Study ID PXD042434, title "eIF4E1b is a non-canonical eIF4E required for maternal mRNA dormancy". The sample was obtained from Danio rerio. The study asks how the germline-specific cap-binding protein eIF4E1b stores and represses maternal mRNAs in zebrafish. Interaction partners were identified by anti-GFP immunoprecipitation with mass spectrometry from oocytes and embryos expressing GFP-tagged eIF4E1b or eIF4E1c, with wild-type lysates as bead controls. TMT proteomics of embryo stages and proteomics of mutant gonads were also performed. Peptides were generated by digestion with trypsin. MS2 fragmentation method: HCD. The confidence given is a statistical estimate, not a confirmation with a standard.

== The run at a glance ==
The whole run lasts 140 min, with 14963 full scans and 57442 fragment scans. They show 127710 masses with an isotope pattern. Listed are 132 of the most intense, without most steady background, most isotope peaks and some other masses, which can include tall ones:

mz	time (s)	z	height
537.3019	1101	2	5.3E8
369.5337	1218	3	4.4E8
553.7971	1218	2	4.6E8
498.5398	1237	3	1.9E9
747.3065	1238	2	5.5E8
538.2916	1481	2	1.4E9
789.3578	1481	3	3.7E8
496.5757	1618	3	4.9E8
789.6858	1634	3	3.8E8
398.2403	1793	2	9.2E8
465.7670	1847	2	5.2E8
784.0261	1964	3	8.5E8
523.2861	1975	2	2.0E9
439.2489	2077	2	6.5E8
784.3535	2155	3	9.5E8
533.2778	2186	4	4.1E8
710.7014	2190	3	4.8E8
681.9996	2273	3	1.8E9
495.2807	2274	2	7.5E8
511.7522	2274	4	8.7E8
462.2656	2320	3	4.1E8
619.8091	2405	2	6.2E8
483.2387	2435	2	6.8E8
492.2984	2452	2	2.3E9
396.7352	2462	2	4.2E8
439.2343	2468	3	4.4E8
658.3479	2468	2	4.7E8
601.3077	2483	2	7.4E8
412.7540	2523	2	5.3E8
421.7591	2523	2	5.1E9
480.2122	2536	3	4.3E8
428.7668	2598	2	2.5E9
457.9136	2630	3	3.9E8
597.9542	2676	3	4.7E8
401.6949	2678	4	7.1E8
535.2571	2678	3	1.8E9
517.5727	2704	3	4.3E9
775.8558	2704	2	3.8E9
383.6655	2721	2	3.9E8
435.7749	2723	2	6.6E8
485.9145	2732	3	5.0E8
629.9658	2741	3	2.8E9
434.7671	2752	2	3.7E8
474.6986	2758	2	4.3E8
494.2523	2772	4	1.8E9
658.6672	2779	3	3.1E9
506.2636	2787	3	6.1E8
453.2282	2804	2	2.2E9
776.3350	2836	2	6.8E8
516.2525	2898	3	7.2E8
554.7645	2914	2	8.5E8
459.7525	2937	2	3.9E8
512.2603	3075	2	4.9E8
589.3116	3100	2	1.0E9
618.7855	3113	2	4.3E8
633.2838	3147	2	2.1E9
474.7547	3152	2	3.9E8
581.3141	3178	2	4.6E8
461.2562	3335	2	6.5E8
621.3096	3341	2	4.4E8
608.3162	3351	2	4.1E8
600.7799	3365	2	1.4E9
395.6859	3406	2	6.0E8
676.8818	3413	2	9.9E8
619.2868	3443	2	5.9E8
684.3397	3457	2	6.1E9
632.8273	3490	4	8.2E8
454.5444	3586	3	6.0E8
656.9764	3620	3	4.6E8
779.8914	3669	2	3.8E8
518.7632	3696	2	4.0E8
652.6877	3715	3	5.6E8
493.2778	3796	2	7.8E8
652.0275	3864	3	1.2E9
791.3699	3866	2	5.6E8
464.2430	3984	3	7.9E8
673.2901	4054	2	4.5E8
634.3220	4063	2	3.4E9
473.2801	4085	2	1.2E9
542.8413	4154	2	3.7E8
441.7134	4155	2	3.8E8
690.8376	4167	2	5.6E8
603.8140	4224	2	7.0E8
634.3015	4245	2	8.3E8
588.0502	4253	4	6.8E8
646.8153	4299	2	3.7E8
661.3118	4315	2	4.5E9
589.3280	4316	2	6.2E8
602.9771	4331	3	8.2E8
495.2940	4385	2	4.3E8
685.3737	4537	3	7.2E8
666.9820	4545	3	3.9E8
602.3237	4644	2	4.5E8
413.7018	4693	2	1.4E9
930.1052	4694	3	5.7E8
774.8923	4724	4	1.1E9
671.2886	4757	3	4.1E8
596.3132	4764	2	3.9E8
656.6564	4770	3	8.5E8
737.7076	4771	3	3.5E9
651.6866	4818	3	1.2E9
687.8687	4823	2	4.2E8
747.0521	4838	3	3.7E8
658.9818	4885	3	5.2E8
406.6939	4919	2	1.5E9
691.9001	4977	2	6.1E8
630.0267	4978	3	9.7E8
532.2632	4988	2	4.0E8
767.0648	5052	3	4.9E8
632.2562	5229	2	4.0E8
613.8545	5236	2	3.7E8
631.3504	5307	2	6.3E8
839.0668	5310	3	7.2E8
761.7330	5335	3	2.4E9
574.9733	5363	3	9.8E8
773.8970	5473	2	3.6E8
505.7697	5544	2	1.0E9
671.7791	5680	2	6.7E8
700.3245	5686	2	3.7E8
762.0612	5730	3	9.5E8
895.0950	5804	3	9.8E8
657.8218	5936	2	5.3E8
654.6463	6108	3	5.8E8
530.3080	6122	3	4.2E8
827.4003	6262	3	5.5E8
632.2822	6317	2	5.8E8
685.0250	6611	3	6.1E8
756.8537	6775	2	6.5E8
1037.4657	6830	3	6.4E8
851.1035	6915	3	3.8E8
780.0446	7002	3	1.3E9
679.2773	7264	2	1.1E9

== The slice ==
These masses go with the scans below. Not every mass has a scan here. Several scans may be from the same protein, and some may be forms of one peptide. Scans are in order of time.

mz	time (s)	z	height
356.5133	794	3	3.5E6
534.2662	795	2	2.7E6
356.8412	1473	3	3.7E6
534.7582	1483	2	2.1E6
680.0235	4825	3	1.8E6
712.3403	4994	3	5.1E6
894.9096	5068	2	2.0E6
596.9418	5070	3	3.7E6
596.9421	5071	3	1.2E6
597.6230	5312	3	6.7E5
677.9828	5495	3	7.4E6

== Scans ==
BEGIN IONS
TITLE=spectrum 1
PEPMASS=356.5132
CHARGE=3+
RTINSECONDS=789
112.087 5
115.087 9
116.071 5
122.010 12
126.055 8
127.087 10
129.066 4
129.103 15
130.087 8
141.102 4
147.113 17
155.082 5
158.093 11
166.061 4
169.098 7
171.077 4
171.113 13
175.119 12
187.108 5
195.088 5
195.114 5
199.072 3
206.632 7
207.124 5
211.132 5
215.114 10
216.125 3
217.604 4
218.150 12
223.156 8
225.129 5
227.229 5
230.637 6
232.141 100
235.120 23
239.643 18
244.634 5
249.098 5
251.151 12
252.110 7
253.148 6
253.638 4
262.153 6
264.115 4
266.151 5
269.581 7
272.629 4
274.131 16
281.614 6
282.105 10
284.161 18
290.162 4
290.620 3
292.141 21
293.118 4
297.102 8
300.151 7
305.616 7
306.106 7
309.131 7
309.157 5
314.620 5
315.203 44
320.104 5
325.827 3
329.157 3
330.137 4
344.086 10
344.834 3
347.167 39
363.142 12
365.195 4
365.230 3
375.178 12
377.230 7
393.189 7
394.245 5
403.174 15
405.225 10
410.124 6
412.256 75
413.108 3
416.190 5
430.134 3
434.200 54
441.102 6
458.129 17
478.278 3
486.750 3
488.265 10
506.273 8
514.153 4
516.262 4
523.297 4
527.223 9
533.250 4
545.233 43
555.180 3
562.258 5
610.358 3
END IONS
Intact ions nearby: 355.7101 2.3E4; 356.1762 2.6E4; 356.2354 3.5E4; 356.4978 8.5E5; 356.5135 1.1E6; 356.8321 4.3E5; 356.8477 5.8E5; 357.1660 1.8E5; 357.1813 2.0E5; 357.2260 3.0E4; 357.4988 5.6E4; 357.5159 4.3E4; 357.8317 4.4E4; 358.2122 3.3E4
Top hit: GPHLTQSDGR
Confidence: secure
Could also be: none in contention
Source protein: Protein ERGIC-53 precursor (lman1, A0AB13A3S9)
Assigned peaks: [(112.087, "imm(R-NH3)"), (127.087, "a2"), (155.082, "b2"), (158.093, "y1-NH3"), (175.119, "y1"), (215.114, "y2-NH3"), (217.604, "y4++"), (232.141, "y2"), (244.634, "b5-H2O++"), (253.638, "b5++"), (272.629, "y5-H2O++"), (274.131, "b3-H2O"), (292.141, "b3"), (309.157, "b6-NH3++"), (329.157, "y3-H2O"), (347.167, "y3"), (377.230, "a4"), (405.225, "b4"), (416.190, "y4-H2O"), (434.200, "y4"), (478.278, "a5"), (488.265, "b5-H2O"), (506.273, "b5"), (545.233, "y5-NH3"), (562.258, "y5")]

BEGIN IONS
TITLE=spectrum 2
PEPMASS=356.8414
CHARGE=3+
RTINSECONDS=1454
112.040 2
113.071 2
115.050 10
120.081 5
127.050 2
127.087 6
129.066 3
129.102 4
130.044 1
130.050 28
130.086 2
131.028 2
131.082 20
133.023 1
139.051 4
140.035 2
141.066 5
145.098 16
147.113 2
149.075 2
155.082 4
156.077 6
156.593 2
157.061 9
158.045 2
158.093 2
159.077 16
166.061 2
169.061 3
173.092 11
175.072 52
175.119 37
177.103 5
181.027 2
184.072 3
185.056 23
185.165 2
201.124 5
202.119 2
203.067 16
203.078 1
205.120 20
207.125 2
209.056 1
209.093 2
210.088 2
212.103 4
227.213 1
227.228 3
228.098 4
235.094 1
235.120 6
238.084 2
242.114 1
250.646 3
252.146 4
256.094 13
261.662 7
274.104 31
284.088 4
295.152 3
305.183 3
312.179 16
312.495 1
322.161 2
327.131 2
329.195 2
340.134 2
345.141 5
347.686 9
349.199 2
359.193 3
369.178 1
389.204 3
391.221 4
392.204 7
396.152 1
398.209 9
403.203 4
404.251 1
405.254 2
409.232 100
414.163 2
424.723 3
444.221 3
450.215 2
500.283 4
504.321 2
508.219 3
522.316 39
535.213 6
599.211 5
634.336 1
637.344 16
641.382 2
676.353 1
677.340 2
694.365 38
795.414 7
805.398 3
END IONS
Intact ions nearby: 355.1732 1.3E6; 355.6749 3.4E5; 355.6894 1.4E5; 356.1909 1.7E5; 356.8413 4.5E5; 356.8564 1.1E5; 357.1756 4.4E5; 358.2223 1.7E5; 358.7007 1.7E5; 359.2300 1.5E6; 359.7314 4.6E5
Top hit: DSATGDLPHR
Confidence: secure
Could also be: none in contention
Source protein: Protein ERGIC-53 precursor (lman1, A0AB13A3S9)
Assigned peaks: [(131.082, "internal SA-CO"), (141.066, "internal SA-H2O"), (145.098, "internal AT-CO"), (155.082, "internal AT-H2O"), (156.593, "y2++"), (158.093, "y1-NH3"), (159.077, "internal SA"), (173.092, "internal AT"), (175.072, "a2"), (175.119, "y1"), (185.056, "b2-H2O"), (203.067, "b2"), (205.120, "y3++"), (207.125, "internal PH-CO"), (235.120, "internal PH"), (256.094, "b3-H2O"), (261.662, "y4++"), (274.104, "b3"), (295.152, "y2-NH3"), (312.179, "y2"), (345.141, "internal ATGD"), (347.686, "y6++"), (389.204, "y7-H2O++"), (391.221, "y3-H2O"), (392.204, "y3-NH3"), (398.209, "y7++"), (409.232, "y3"), (414.163, "b5-H2O"), (424.723, "y8-H2O++"), (522.316, "y4"), (637.344, "y5"), (676.353, "y6-H2O"), (677.340, "y6-NH3"), (694.365, "y6"), (795.414, "y7")]

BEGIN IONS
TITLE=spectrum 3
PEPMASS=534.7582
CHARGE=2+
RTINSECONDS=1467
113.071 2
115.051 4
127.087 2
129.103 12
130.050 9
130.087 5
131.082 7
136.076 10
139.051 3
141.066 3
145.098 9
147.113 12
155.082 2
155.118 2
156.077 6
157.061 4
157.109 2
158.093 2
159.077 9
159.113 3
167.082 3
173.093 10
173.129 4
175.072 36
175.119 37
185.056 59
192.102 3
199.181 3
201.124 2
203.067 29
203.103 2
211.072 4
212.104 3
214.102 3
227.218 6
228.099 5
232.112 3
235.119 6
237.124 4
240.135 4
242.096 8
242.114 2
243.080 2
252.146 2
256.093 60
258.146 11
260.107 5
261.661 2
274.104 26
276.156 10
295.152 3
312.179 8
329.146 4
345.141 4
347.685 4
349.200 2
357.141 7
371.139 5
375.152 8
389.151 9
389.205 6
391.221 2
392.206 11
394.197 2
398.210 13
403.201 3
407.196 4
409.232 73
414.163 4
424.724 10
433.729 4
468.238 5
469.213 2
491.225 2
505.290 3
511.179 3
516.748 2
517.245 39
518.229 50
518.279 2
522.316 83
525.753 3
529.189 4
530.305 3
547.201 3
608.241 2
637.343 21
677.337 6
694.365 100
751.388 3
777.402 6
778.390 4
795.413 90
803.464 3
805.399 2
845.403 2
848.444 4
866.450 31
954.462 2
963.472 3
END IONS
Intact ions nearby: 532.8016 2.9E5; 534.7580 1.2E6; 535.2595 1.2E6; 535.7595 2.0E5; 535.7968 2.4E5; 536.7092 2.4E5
Same neutral mass as scan 2, at another charge and at about the same time. Shared peaks include scan 2's y2, y3, y4, y5, y6, y6++, y7 and y7++.
Top hit: DSATGDLPHR
Confidence: secure
Could also be: none in contention
Source protein: Protein ERGIC-53 precursor (lman1, A0AB13A3S9)
Assigned peaks: [(131.082, "internal SA-CO"), (141.066, "internal SA-H2O"), (145.098, "internal AT-CO"), (155.082, "internal AT-H2O"), (157.109, "y1-H2O"), (158.093, "y1-NH3"), (159.077, "internal SA"), (173.093, "internal AT"), (175.072, "a2"), (175.119, "y1"), (185.056, "b2-H2O"), (203.067, "b2"), (235.119, "internal PH"), (256.093, "b3-H2O"), (274.104, "b3"), (295.152, "y2-NH3"), (312.179, "y2"), (345.141, "internal ATGD"), (347.685, "y6++"), (357.141, "b4-H2O"), (375.152, "b4"), (389.205, "y7-H2O++"), (391.221, "y3-H2O"), (392.206, "y3-NH3"), (398.210, "y7++"), (409.232, "y3"), (414.163, "b5-H2O"), (424.724, "y8-H2O++"), (433.729, "y8++"), (468.238, "y9-H2O++"), (505.290, "y4-NH3"), (522.316, "y4"), (525.753, "parent-H2O++"), (529.189, "b6-H2O"), (547.201, "b6"), (637.343, "y5"), (677.337, "y6-NH3"), (694.365, "y6"), (777.402, "y7-H2O"), (778.390, "y7-NH3"), (795.413, "y7"), (848.444, "y8-H2O"), (866.450, "y8")]

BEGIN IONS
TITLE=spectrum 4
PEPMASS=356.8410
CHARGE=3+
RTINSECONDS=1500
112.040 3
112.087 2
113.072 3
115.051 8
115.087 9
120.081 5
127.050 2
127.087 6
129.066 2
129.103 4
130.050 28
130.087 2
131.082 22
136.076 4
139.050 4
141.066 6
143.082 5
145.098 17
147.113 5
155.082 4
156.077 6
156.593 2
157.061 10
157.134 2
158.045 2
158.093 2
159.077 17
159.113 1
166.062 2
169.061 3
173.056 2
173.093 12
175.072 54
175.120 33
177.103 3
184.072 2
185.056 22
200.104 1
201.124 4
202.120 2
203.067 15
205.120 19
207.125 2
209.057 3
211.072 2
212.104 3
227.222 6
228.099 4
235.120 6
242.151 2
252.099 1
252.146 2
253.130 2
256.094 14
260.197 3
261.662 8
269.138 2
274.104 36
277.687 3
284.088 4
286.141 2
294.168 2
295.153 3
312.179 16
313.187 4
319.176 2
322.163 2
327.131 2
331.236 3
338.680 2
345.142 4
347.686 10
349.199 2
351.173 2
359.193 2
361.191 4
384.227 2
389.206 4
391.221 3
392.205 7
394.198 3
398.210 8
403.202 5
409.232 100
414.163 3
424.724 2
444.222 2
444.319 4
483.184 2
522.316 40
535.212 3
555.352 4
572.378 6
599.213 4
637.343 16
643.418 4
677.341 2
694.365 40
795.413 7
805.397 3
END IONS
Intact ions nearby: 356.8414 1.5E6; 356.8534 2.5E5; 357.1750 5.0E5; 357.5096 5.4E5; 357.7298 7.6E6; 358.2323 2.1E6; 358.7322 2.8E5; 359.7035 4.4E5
Same neutral mass as scan 3, at another charge. Recurring here: that scan's y2, y3, y4, y5, y6, y6++, y7 and y7++.
Top hit: DSATGDLPHR
Confidence: secure
Could also be: none in contention
Source protein: Protein ERGIC-53 precursor (lman1, A0AB13A3S9)
Assigned peaks: [(112.087, "imm(R-NH3)"), (131.082, "internal SA-CO"), (141.066, "internal SA-H2O"), (145.098, "internal AT-CO"), (155.082, "internal AT-H2O"), (156.593, "y2++"), (158.093, "y1-NH3"), (159.077, "internal SA"), (173.056, "internal GD"), (173.093, "internal AT"), (175.072, "a2"), (175.120, "y1"), (185.056, "b2-H2O"), (203.067, "b2"), (205.120, "y3++"), (207.125, "internal PH-CO"), (235.120, "internal PH"), (256.094, "b3-H2O"), (261.662, "y4++"), (274.104, "b3"), (286.141, "internal GDL"), (294.168, "y2-H2O"), (295.153, "y2-NH3"), (312.179, "y2"), (319.176, "y5++"), (338.680, "y6-H2O++"), (345.142, "internal ATGD"), (347.686, "y6++"), (389.206, "y7-H2O++"), (391.221, "y3-H2O"), (392.205, "y3-NH3"), (398.210, "y7++"), (409.232, "y3"), (414.163, "b5-H2O"), (424.724, "y8-H2O++"), (522.316, "y4"), (637.343, "y5"), (677.341, "y6-NH3"), (694.365, "y6"), (795.413, "y7")]

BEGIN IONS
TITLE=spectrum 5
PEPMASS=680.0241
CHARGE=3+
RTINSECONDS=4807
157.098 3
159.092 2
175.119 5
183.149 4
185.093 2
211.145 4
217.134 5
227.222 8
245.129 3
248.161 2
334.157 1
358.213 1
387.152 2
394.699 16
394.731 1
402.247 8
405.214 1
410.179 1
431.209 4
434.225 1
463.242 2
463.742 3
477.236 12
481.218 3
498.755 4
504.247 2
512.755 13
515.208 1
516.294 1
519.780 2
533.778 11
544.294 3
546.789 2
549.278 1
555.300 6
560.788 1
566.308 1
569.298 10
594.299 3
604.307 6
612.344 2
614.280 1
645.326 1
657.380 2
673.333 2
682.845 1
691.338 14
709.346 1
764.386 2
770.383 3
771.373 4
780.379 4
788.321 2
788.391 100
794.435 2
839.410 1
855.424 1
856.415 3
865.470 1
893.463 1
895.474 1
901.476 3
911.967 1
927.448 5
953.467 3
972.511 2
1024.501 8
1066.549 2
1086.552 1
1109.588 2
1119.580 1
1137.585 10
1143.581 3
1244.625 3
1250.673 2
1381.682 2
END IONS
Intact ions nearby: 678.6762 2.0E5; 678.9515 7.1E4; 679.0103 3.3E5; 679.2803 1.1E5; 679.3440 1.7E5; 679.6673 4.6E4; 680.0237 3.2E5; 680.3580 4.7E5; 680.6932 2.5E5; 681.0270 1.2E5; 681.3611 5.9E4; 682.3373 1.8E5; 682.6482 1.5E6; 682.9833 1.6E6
Top hit: IPFWIHTGNAIPSSDQVR
Confidence: secure
Could also be: none in contention
Source protein: Protein ERGIC-53 precursor (lman1, A0AB13A3S9)
Assigned peaks: [(157.098, "internal PS-CO"), (159.092, "imm(W)"), (175.119, "y1"), (183.149, "a2"), (185.093, "internal PS"), (211.145, "b2"), (217.134, "internal PF-CO"), (245.129, "internal PF"), (334.157, "internal FW"), (358.213, "b3"), (387.152, "internal PSSD"), (394.699, "y7++"), (402.247, "y3"), (410.179, "internal HTGN"), (431.209, "internal PFW"), (515.208, "internal PSSDQ"), (516.294, "a4"), (533.778, "b9++"), (544.294, "b4"), (560.788, "b10-NH3++"), (569.298, "b10++"), (604.307, "y5"), (614.280, "internal PSSDQV"), (657.380, "b5"), (673.333, "y6-H2O"), (691.338, "y6"), (770.383, "y7-H2O"), (788.391, "y7"), (794.435, "b6"), (901.476, "y8"), (972.511, "y9"), (1066.549, "b9"), (1086.552, "y10"), (1109.588, "a10"), (1119.580, "b10-H2O"), (1137.585, "b10"), (1143.581, "y11"), (1244.625, "y12"), (1250.673, "b11"), (1381.682, "y13")]

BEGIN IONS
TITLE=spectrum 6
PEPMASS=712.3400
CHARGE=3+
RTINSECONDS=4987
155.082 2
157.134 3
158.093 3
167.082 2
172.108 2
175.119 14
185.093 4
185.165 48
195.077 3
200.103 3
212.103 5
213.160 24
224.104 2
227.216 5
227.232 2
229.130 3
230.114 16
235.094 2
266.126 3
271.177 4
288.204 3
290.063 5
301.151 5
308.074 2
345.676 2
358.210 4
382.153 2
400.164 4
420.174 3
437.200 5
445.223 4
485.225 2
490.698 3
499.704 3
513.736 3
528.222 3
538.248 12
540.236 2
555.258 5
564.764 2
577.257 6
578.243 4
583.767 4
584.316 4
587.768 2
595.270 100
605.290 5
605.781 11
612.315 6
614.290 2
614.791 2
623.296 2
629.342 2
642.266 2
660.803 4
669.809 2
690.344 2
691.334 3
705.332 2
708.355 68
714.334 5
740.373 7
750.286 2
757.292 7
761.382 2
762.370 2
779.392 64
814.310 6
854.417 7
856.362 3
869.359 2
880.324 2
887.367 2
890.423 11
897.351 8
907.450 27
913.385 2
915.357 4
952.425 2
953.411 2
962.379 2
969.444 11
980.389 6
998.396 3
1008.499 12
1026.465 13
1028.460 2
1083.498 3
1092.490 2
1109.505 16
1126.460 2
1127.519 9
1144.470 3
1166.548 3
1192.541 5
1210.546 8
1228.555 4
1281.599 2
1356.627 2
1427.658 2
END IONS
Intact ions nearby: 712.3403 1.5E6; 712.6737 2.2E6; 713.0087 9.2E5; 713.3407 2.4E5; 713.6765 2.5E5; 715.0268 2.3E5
Top hit: LVFDHQNDGTTQALGTC[+45.9877]LR
Confidence: probable
Could also be: none in contention
Source protein: Protein ERGIC-53 precursor (lman1, A0AB13A3S9)
Assigned peaks: [(158.093, "y1-NH3"), (172.108, "internal QA-CO"), (175.119, "y1"), (185.165, "a2"), (200.103, "internal QA"), (212.103, "internal TQ-H2O"), (213.160, "b2"), (230.114, "internal TQ"), (266.126, "internal HQ"), (271.177, "y2-NH3"), (288.204, "y2"), (290.063, "internal GTC[+45.9877]-H2O"), (301.151, "internal TQA"), (308.074, "internal GTC[+45.9877]"), (345.676, "y6-H2O++"), (400.164, "internal FDH"), (420.174, "y3-NH3"), (437.200, "y3"), (445.223, "y8-H2O++"), (485.225, "b8++"), (513.736, "b9++"), (528.222, "internal FDHQ"), (538.248, "y4"), (555.258, "b10-H2O++"), (577.257, "y5-H2O"), (578.243, "y5-NH3"), (584.316, "a5"), (595.270, "y5"), (605.781, "b11-H2O++"), (612.315, "b5"), (669.809, "b12-H2O++"), (690.344, "y6-H2O"), (691.334, "y6-NH3"), (705.332, "b13-H2O++"), (708.355, "y6"), (714.334, "b13++"), (740.373, "b6"), (761.382, "y7-H2O"), (762.370, "y7-NH3"), (779.392, "y7"), (854.417, "b7"), (890.423, "y8-NH3"), (907.450, "y8"), (952.425, "b8-NH3"), (953.411, "y17-NH3++"), (969.444, "b8"), (1008.499, "y9"), (1026.465, "b9"), (1109.505, "b10-H2O"), (1127.519, "b10"), (1210.546, "b11-H2O"), (1228.555, "b11"), (1281.599, "y12"), (1356.627, "b12"), (1427.658, "b13")]

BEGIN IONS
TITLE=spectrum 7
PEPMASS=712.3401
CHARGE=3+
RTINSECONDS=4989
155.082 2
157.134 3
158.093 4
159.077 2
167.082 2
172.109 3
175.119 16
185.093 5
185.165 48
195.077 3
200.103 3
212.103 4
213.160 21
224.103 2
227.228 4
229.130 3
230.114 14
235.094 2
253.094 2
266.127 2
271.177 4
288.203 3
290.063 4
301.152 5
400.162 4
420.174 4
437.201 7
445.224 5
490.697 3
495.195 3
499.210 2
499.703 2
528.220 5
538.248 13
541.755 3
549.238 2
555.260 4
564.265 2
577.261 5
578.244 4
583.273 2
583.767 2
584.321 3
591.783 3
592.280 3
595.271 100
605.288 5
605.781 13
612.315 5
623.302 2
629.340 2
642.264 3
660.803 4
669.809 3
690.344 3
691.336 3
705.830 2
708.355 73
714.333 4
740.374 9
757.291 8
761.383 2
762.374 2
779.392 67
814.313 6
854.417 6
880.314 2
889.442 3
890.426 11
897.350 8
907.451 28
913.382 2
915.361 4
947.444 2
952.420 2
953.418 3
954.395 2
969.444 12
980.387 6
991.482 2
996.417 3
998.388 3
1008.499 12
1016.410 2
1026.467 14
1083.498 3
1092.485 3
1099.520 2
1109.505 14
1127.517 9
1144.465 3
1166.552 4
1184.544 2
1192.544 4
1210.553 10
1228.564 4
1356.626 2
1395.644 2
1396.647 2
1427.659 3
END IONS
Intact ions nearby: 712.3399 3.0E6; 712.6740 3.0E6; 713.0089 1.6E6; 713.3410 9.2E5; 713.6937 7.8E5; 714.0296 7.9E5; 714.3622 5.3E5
Same precursor as scan 6 and at about the same time. Shared peaks include scan 6's y2, y3, y4, y5, y6, y7, y8 and y9.
Top hit: LVFDHQNDGTTQALGTC[+45.9877]LR
Confidence: probable
Could also be: none in contention
Source protein: Protein ERGIC-53 precursor (lman1, A0AB13A3S9)
Assigned peaks: [(158.093, "y1-NH3"), (159.077, "internal GT"), (172.109, "internal QA-CO"), (175.119, "y1"), (185.165, "a2"), (200.103, "internal QA"), (212.103, "internal TQ-H2O"), (213.160, "b2"), (230.114, "internal TQ"), (253.094, "internal DH"), (266.127, "internal HQ"), (271.177, "y2-NH3"), (288.203, "y2"), (301.152, "internal TQA"), (400.162, "internal FDH"), (420.174, "y3-NH3"), (437.201, "y3"), (445.224, "y8-H2O++"), (495.195, "internal DHQN"), (528.220, "internal FDHQ"), (538.248, "y4"), (555.260, "b10-H2O++"), (564.265, "b10++"), (577.261, "y5-H2O"), (578.244, "y5-NH3"), (584.321, "a5"), (595.271, "y5"), (605.781, "b11-H2O++"), (612.315, "b5"), (669.809, "b12-H2O++"), (690.344, "y6-H2O"), (708.355, "y6"), (714.333, "b13++"), (740.374, "b6"), (761.383, "y7-H2O"), (779.392, "y7"), (854.417, "b7"), (889.442, "y8-H2O"), (890.426, "y8-NH3"), (907.451, "y8"), (952.420, "b8-NH3"), (953.418, "y17-NH3++"), (969.444, "b8"), (1008.499, "y9"), (1026.467, "b9"), (1099.520, "a10"), (1109.505, "b10-H2O"), (1127.517, "b10"), (1210.553, "b11-H2O"), (1228.564, "b11"), (1356.626, "b12"), (1395.644, "y13"), (1396.647, "y13 iso1"), (1427.659, "b13")]

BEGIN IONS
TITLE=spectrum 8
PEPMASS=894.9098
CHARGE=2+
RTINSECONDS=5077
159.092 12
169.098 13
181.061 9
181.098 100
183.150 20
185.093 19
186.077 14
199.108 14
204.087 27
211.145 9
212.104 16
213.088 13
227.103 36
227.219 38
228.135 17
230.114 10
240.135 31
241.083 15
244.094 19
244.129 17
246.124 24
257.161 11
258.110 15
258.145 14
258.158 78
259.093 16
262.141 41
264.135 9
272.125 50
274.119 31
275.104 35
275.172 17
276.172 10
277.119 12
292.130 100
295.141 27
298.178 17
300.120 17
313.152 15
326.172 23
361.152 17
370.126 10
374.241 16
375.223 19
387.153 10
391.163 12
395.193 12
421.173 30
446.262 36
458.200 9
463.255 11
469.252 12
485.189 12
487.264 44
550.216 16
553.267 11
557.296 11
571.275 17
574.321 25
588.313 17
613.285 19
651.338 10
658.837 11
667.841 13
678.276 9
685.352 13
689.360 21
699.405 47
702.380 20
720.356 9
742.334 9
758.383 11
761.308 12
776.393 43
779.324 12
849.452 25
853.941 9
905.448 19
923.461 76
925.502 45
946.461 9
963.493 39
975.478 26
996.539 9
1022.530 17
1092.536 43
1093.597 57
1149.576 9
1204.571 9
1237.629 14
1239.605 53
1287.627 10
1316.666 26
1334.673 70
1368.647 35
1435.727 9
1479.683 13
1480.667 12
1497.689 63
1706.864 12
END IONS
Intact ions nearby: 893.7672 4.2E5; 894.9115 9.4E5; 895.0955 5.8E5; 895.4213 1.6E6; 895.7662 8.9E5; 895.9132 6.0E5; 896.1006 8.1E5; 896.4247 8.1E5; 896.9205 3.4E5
Top hit: YQEEFENFQQALDK
Confidence: secure
Could also be: none in contention
Source protein: Protein ERGIC-53 precursor (lman1, A0AB13A3S9)
Assigned peaks: [(244.129, "y2-H2O"), (262.141, "y2"), (264.135, "a2"), (274.119, "b2-H2O"), (275.104, "b2-NH3"), (292.130, "b2"), (375.223, "y3"), (387.153, "internal QEE"), (391.163, "internal FEN"), (421.173, "b3"), (446.262, "y4"), (550.216, "b4"), (557.296, "y5-NH3"), (574.321, "y5"), (685.352, "y6-NH3"), (702.380, "y6"), (849.452, "y7"), (946.461, "y8-NH3"), (963.493, "y8"), (1092.536, "y9"), (1239.605, "y10"), (1368.647, "y11"), (1479.683, "y12-H2O"), (1480.667, "y12-NH3"), (1497.689, "y12")]
Another precursor seems to contribute: SWSPLPDSYSQTPGGTVFSTTPGGTR, charge 3, m/z 895.10; its peaks: b3 361.152, y5 487.264, y6 588.313, y7 689.360, y8 776.393, y9 923.461, y10 1022.530, y13 1237.629, y14 1334.673, y15 1435.727

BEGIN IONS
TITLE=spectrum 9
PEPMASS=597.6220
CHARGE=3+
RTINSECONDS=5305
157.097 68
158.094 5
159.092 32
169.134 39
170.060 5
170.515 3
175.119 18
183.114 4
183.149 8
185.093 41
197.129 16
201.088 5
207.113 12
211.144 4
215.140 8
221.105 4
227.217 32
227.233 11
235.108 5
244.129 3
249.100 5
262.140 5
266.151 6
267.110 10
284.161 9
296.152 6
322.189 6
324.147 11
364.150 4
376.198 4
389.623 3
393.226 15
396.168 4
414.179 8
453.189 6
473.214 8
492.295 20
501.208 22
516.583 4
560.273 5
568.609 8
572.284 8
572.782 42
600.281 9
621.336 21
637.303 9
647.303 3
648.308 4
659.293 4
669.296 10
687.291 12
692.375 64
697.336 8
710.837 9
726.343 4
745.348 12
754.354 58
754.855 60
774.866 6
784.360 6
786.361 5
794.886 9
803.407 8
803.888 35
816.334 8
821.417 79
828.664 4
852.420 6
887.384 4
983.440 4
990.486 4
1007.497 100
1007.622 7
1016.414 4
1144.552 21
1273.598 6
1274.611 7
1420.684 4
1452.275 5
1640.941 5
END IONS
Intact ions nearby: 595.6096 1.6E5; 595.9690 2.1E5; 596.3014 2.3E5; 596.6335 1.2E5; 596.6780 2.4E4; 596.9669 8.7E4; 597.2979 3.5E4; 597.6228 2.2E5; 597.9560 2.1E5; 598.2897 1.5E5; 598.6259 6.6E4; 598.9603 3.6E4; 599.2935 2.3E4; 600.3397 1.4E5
Top hit: SPVSFEHWEAEVAFR
Confidence: secure
Could also be: none in contention
Source protein: Protein ERGIC-53 precursor (lman1, A0AB13A3S9)
Assigned peaks: [(157.097, "a2"), (158.094, "y1-NH3"), (159.092, "imm(W)"), (169.134, "internal PV-CO"), (175.119, "y1"), (185.093, "b2"), (197.129, "internal PV"), (201.088, "internal EA"), (207.113, "internal SF-CO"), (235.108, "internal SF"), (249.100, "internal EH-H2O"), (266.151, "b3-H2O"), (267.110, "internal EH"), (284.161, "b3"), (296.152, "internal HW-CO"), (322.189, "y2"), (324.147, "internal HW"), (364.150, "internal SFE"), (376.198, "y3-NH3"), (393.226, "y3"), (396.168, "internal FEH-H2O"), (414.179, "internal FEH"), (453.189, "internal EHW"), (492.295, "y4"), (501.208, "internal SFEH"), (560.273, "internal PVSFE"), (568.609, "y14+++"), (572.782, "y9++"), (621.336, "y5"), (637.303, "y10++"), (647.303, "b6"), (692.375, "y6"), (697.336, "internal PVSFEH"), (710.837, "y11++"), (745.348, "y12-H2O++"), (754.354, "y12++"), (754.855, "y12++ iso1"), (784.360, "b7"), (794.886, "y13-H2O++"), (803.407, "y7-H2O"), (803.888, "y13++"), (821.417, "y7"), (852.420, "y14++"), (1007.497, "y8"), (1144.552, "y9"), (1273.598, "y10"), (1274.611, "y10 iso1")]

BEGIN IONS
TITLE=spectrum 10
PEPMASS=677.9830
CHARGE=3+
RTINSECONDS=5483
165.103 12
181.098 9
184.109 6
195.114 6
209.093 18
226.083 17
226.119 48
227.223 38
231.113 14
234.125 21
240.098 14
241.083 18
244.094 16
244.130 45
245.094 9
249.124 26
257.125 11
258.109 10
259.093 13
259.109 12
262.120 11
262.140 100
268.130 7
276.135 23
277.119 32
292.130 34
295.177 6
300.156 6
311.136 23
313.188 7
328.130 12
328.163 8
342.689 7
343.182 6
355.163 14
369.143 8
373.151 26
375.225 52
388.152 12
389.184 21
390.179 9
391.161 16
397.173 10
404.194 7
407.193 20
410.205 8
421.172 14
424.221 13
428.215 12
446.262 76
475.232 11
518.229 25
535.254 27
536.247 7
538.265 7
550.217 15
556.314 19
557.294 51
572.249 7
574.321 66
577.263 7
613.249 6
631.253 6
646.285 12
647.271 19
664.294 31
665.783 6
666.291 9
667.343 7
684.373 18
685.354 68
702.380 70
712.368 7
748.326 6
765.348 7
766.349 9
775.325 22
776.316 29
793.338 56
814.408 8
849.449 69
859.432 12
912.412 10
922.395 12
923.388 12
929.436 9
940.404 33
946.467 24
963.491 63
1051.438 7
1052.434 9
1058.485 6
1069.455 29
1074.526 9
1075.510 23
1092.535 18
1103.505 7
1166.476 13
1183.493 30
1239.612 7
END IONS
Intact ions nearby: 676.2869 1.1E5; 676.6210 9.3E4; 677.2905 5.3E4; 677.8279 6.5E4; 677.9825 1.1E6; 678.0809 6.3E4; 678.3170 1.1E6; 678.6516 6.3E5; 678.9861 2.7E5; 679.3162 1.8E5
Against scan 8, this peptide measures about 243.12 Da heavier. Recurring here: that scan's y3, y4, y5, y6, y7, y8, y9 and y10. Shifted by that mass: that scan's b2 to 535.254 (b4 here), b3 to 664.294 (b5 here), b4 to 793.338 (b6 here).
Top hit: DKYQEEFENFQQALDK
Confidence: secure
Could also be: none in contention
Source protein: Protein ERGIC-53 precursor (lman1, A0AB13A3S9)
Assigned peaks: [(226.083, "internal EN-H2O"), (226.119, "b2-H2O"), (234.125, "internal NF-CO"), (240.098, "internal QE-H2O"), (241.083, "internal EE-H2O"), (244.094, "internal EN"), (244.130, "b2"), (249.124, "internal EF-CO"), (257.125, "internal QQ"), (258.109, "internal QE"), (259.093, "internal EE"), (259.109, "internal EF-H2O"), (262.120, "internal NF"), (262.140, "y2"), (268.130, "b4++"), (276.135, "internal FQ"), (277.119, "internal EF"), (292.130, "internal YQ"), (300.156, "internal ALD"), (313.188, "internal QAL"), (328.163, "internal QQA"), (342.689, "y6-H2O++"), (343.182, "y6-NH3++"), (373.151, "internal FEN-H2O"), (375.225, "y3"), (389.184, "b3-H2O"), (390.179, "internal NFQ"), (391.161, "internal FEN"), (397.173, "b6++"), (404.194, "internal FQQ"), (407.193, "b3"), (421.172, "internal YQE"), (428.215, "internal QALD"), (446.262, "y4"), (475.232, "internal FQQA"), (518.229, "b4-NH3"), (535.254, "b4"), (550.217, "internal YQEE"), (556.314, "y5-H2O"), (557.294, "y5-NH3"), (574.321, "y5"), (646.285, "b5-H2O"), (647.271, "b5-NH3"), (664.294, "b5"), (665.783, "b10++"), (684.373, "y6-H2O"), (685.354, "y6-NH3"), (702.380, "y6"), (765.348, "a6"), (775.325, "b6-H2O"), (776.316, "b6-NH3"), (793.338, "b6"), (849.449, "y7"), (912.412, "a7"), (922.395, "b7-H2O"), (923.388, "b7-NH3"), (940.404, "b7"), (946.467, "y8-NH3"), (963.491, "y8"), (1051.438, "b8-H2O"), (1069.455, "b8"), (1074.526, "y9-H2O"), (1075.510, "y9-NH3"), (1092.535, "y9"), (1166.476, "b9-NH3"), (1183.493, "b9"), (1239.612, "y10")]

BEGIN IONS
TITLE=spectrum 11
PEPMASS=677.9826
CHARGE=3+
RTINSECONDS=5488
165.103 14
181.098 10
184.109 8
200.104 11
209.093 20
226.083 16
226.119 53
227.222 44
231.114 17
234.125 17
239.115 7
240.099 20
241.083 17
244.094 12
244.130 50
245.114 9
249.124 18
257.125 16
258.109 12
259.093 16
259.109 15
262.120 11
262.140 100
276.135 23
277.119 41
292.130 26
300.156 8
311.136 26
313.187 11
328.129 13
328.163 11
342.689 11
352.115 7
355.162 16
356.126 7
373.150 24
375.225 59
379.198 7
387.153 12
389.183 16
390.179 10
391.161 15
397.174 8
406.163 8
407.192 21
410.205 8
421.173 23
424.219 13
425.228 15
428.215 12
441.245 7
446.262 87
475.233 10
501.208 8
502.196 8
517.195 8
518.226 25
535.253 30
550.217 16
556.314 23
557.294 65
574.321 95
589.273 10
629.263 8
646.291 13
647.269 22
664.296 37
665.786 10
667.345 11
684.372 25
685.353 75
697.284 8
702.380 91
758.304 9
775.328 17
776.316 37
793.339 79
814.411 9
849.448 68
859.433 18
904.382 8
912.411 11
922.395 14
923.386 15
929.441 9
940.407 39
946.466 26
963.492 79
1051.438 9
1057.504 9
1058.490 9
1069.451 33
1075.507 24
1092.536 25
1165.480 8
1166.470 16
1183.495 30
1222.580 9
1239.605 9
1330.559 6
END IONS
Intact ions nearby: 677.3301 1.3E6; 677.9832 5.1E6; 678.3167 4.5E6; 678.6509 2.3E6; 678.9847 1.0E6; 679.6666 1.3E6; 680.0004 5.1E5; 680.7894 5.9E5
The same precursor as scan 10 and at about the same time. Recurring here: that scan's y3, y4, y5, y6, y7, y8, y9 and y10.
Top hit: DKYQEEFENFQQALDK
Confidence: secure
Could also be: none in contention
Source protein: Protein ERGIC-53 precursor (lman1, A0AB13A3S9)
Assigned peaks: [(200.104, "internal QA"), (226.083, "internal EN-H2O"), (226.119, "b2-H2O"), (234.125, "internal NF-CO"), (240.099, "internal QE-H2O"), (241.083, "internal EE-H2O"), (244.094, "internal EN"), (244.130, "b2"), (245.114, "y2-NH3"), (249.124, "internal EF-CO"), (257.125, "internal QQ"), (258.109, "internal QE"), (259.093, "internal EE"), (259.109, "internal EF-H2O"), (262.120, "internal NF"), (262.140, "y2"), (276.135, "internal FQ"), (277.119, "internal EF"), (292.130, "internal YQ"), (300.156, "internal ALD"), (313.187, "internal QAL"), (328.163, "internal QQA"), (342.689, "y6-H2O++"), (373.150, "internal FEN-H2O"), (375.225, "y3"), (379.198, "a3"), (387.153, "internal QEE"), (389.183, "b3-H2O"), (390.179, "internal NFQ"), (391.161, "internal FEN"), (397.174, "b6++"), (406.163, "internal EEF"), (407.192, "b3"), (421.173, "internal YQE"), (425.228, "y7++"), (428.215, "internal QALD"), (441.245, "internal QQAL"), (446.262, "y4"), (475.233, "internal FQQA"), (518.226, "b4-NH3"), (535.253, "b4"), (550.217, "internal YQEE"), (556.314, "y5-H2O"), (557.294, "y5-NH3"), (574.321, "y5"), (646.291, "b5-H2O"), (647.269, "b5-NH3"), (664.296, "b5"), (665.786, "b10++"), (684.372, "y6-H2O"), (685.353, "y6-NH3"), (702.380, "y6"), (775.328, "b6-H2O"), (776.316, "b6-NH3"), (793.339, "b6"), (849.448, "y7"), (912.411, "a7"), (922.395, "b7-H2O"), (923.386, "b7-NH3"), (940.407, "b7"), (946.466, "y8-NH3"), (963.492, "y8"), (1051.438, "b8-H2O"), (1069.451, "b8"), (1075.507, "y9-NH3"), (1092.536, "y9"), (1165.480, "b9-H2O"), (1166.470, "b9-NH3"), (1183.495, "b9"), (1222.580, "y10-NH3"), (1239.605, "y10"), (1330.559, "b10")]

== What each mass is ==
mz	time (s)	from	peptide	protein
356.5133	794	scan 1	GPHLTQSDGR	lman1
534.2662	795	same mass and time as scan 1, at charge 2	GPHLTQSDGR	lman1
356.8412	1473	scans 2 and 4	DSATGDLPHR	lman1
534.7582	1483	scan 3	DSATGDLPHR	lman1
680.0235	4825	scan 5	IPFWIHTGNAIPSSDQVR	lman1
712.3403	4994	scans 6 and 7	LVFDHQNDGTTQALGTC[+45.9877]LR	lman1
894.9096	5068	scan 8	YQEEFENFQQALDK	lman1
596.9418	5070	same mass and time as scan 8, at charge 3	YQEEFENFQQALDK	lman1
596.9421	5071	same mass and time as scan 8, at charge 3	YQEEFENFQQALDK	lman1
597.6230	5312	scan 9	SPVSFEHWEAEVAFR	lman1
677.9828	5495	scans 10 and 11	DKYQEEFENFQQALDK	lman1

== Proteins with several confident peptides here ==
- Scans 1, 2, 3, 4, 5, 6, 7, 8, 9, 10 and 11: 7 peptides of Protein ERGIC-53 precursor (lman1, A0AB13A3S9). These scans cover residues 28-37, 47-74, 90-104, 167-185 and 280-295 of its 503 residues.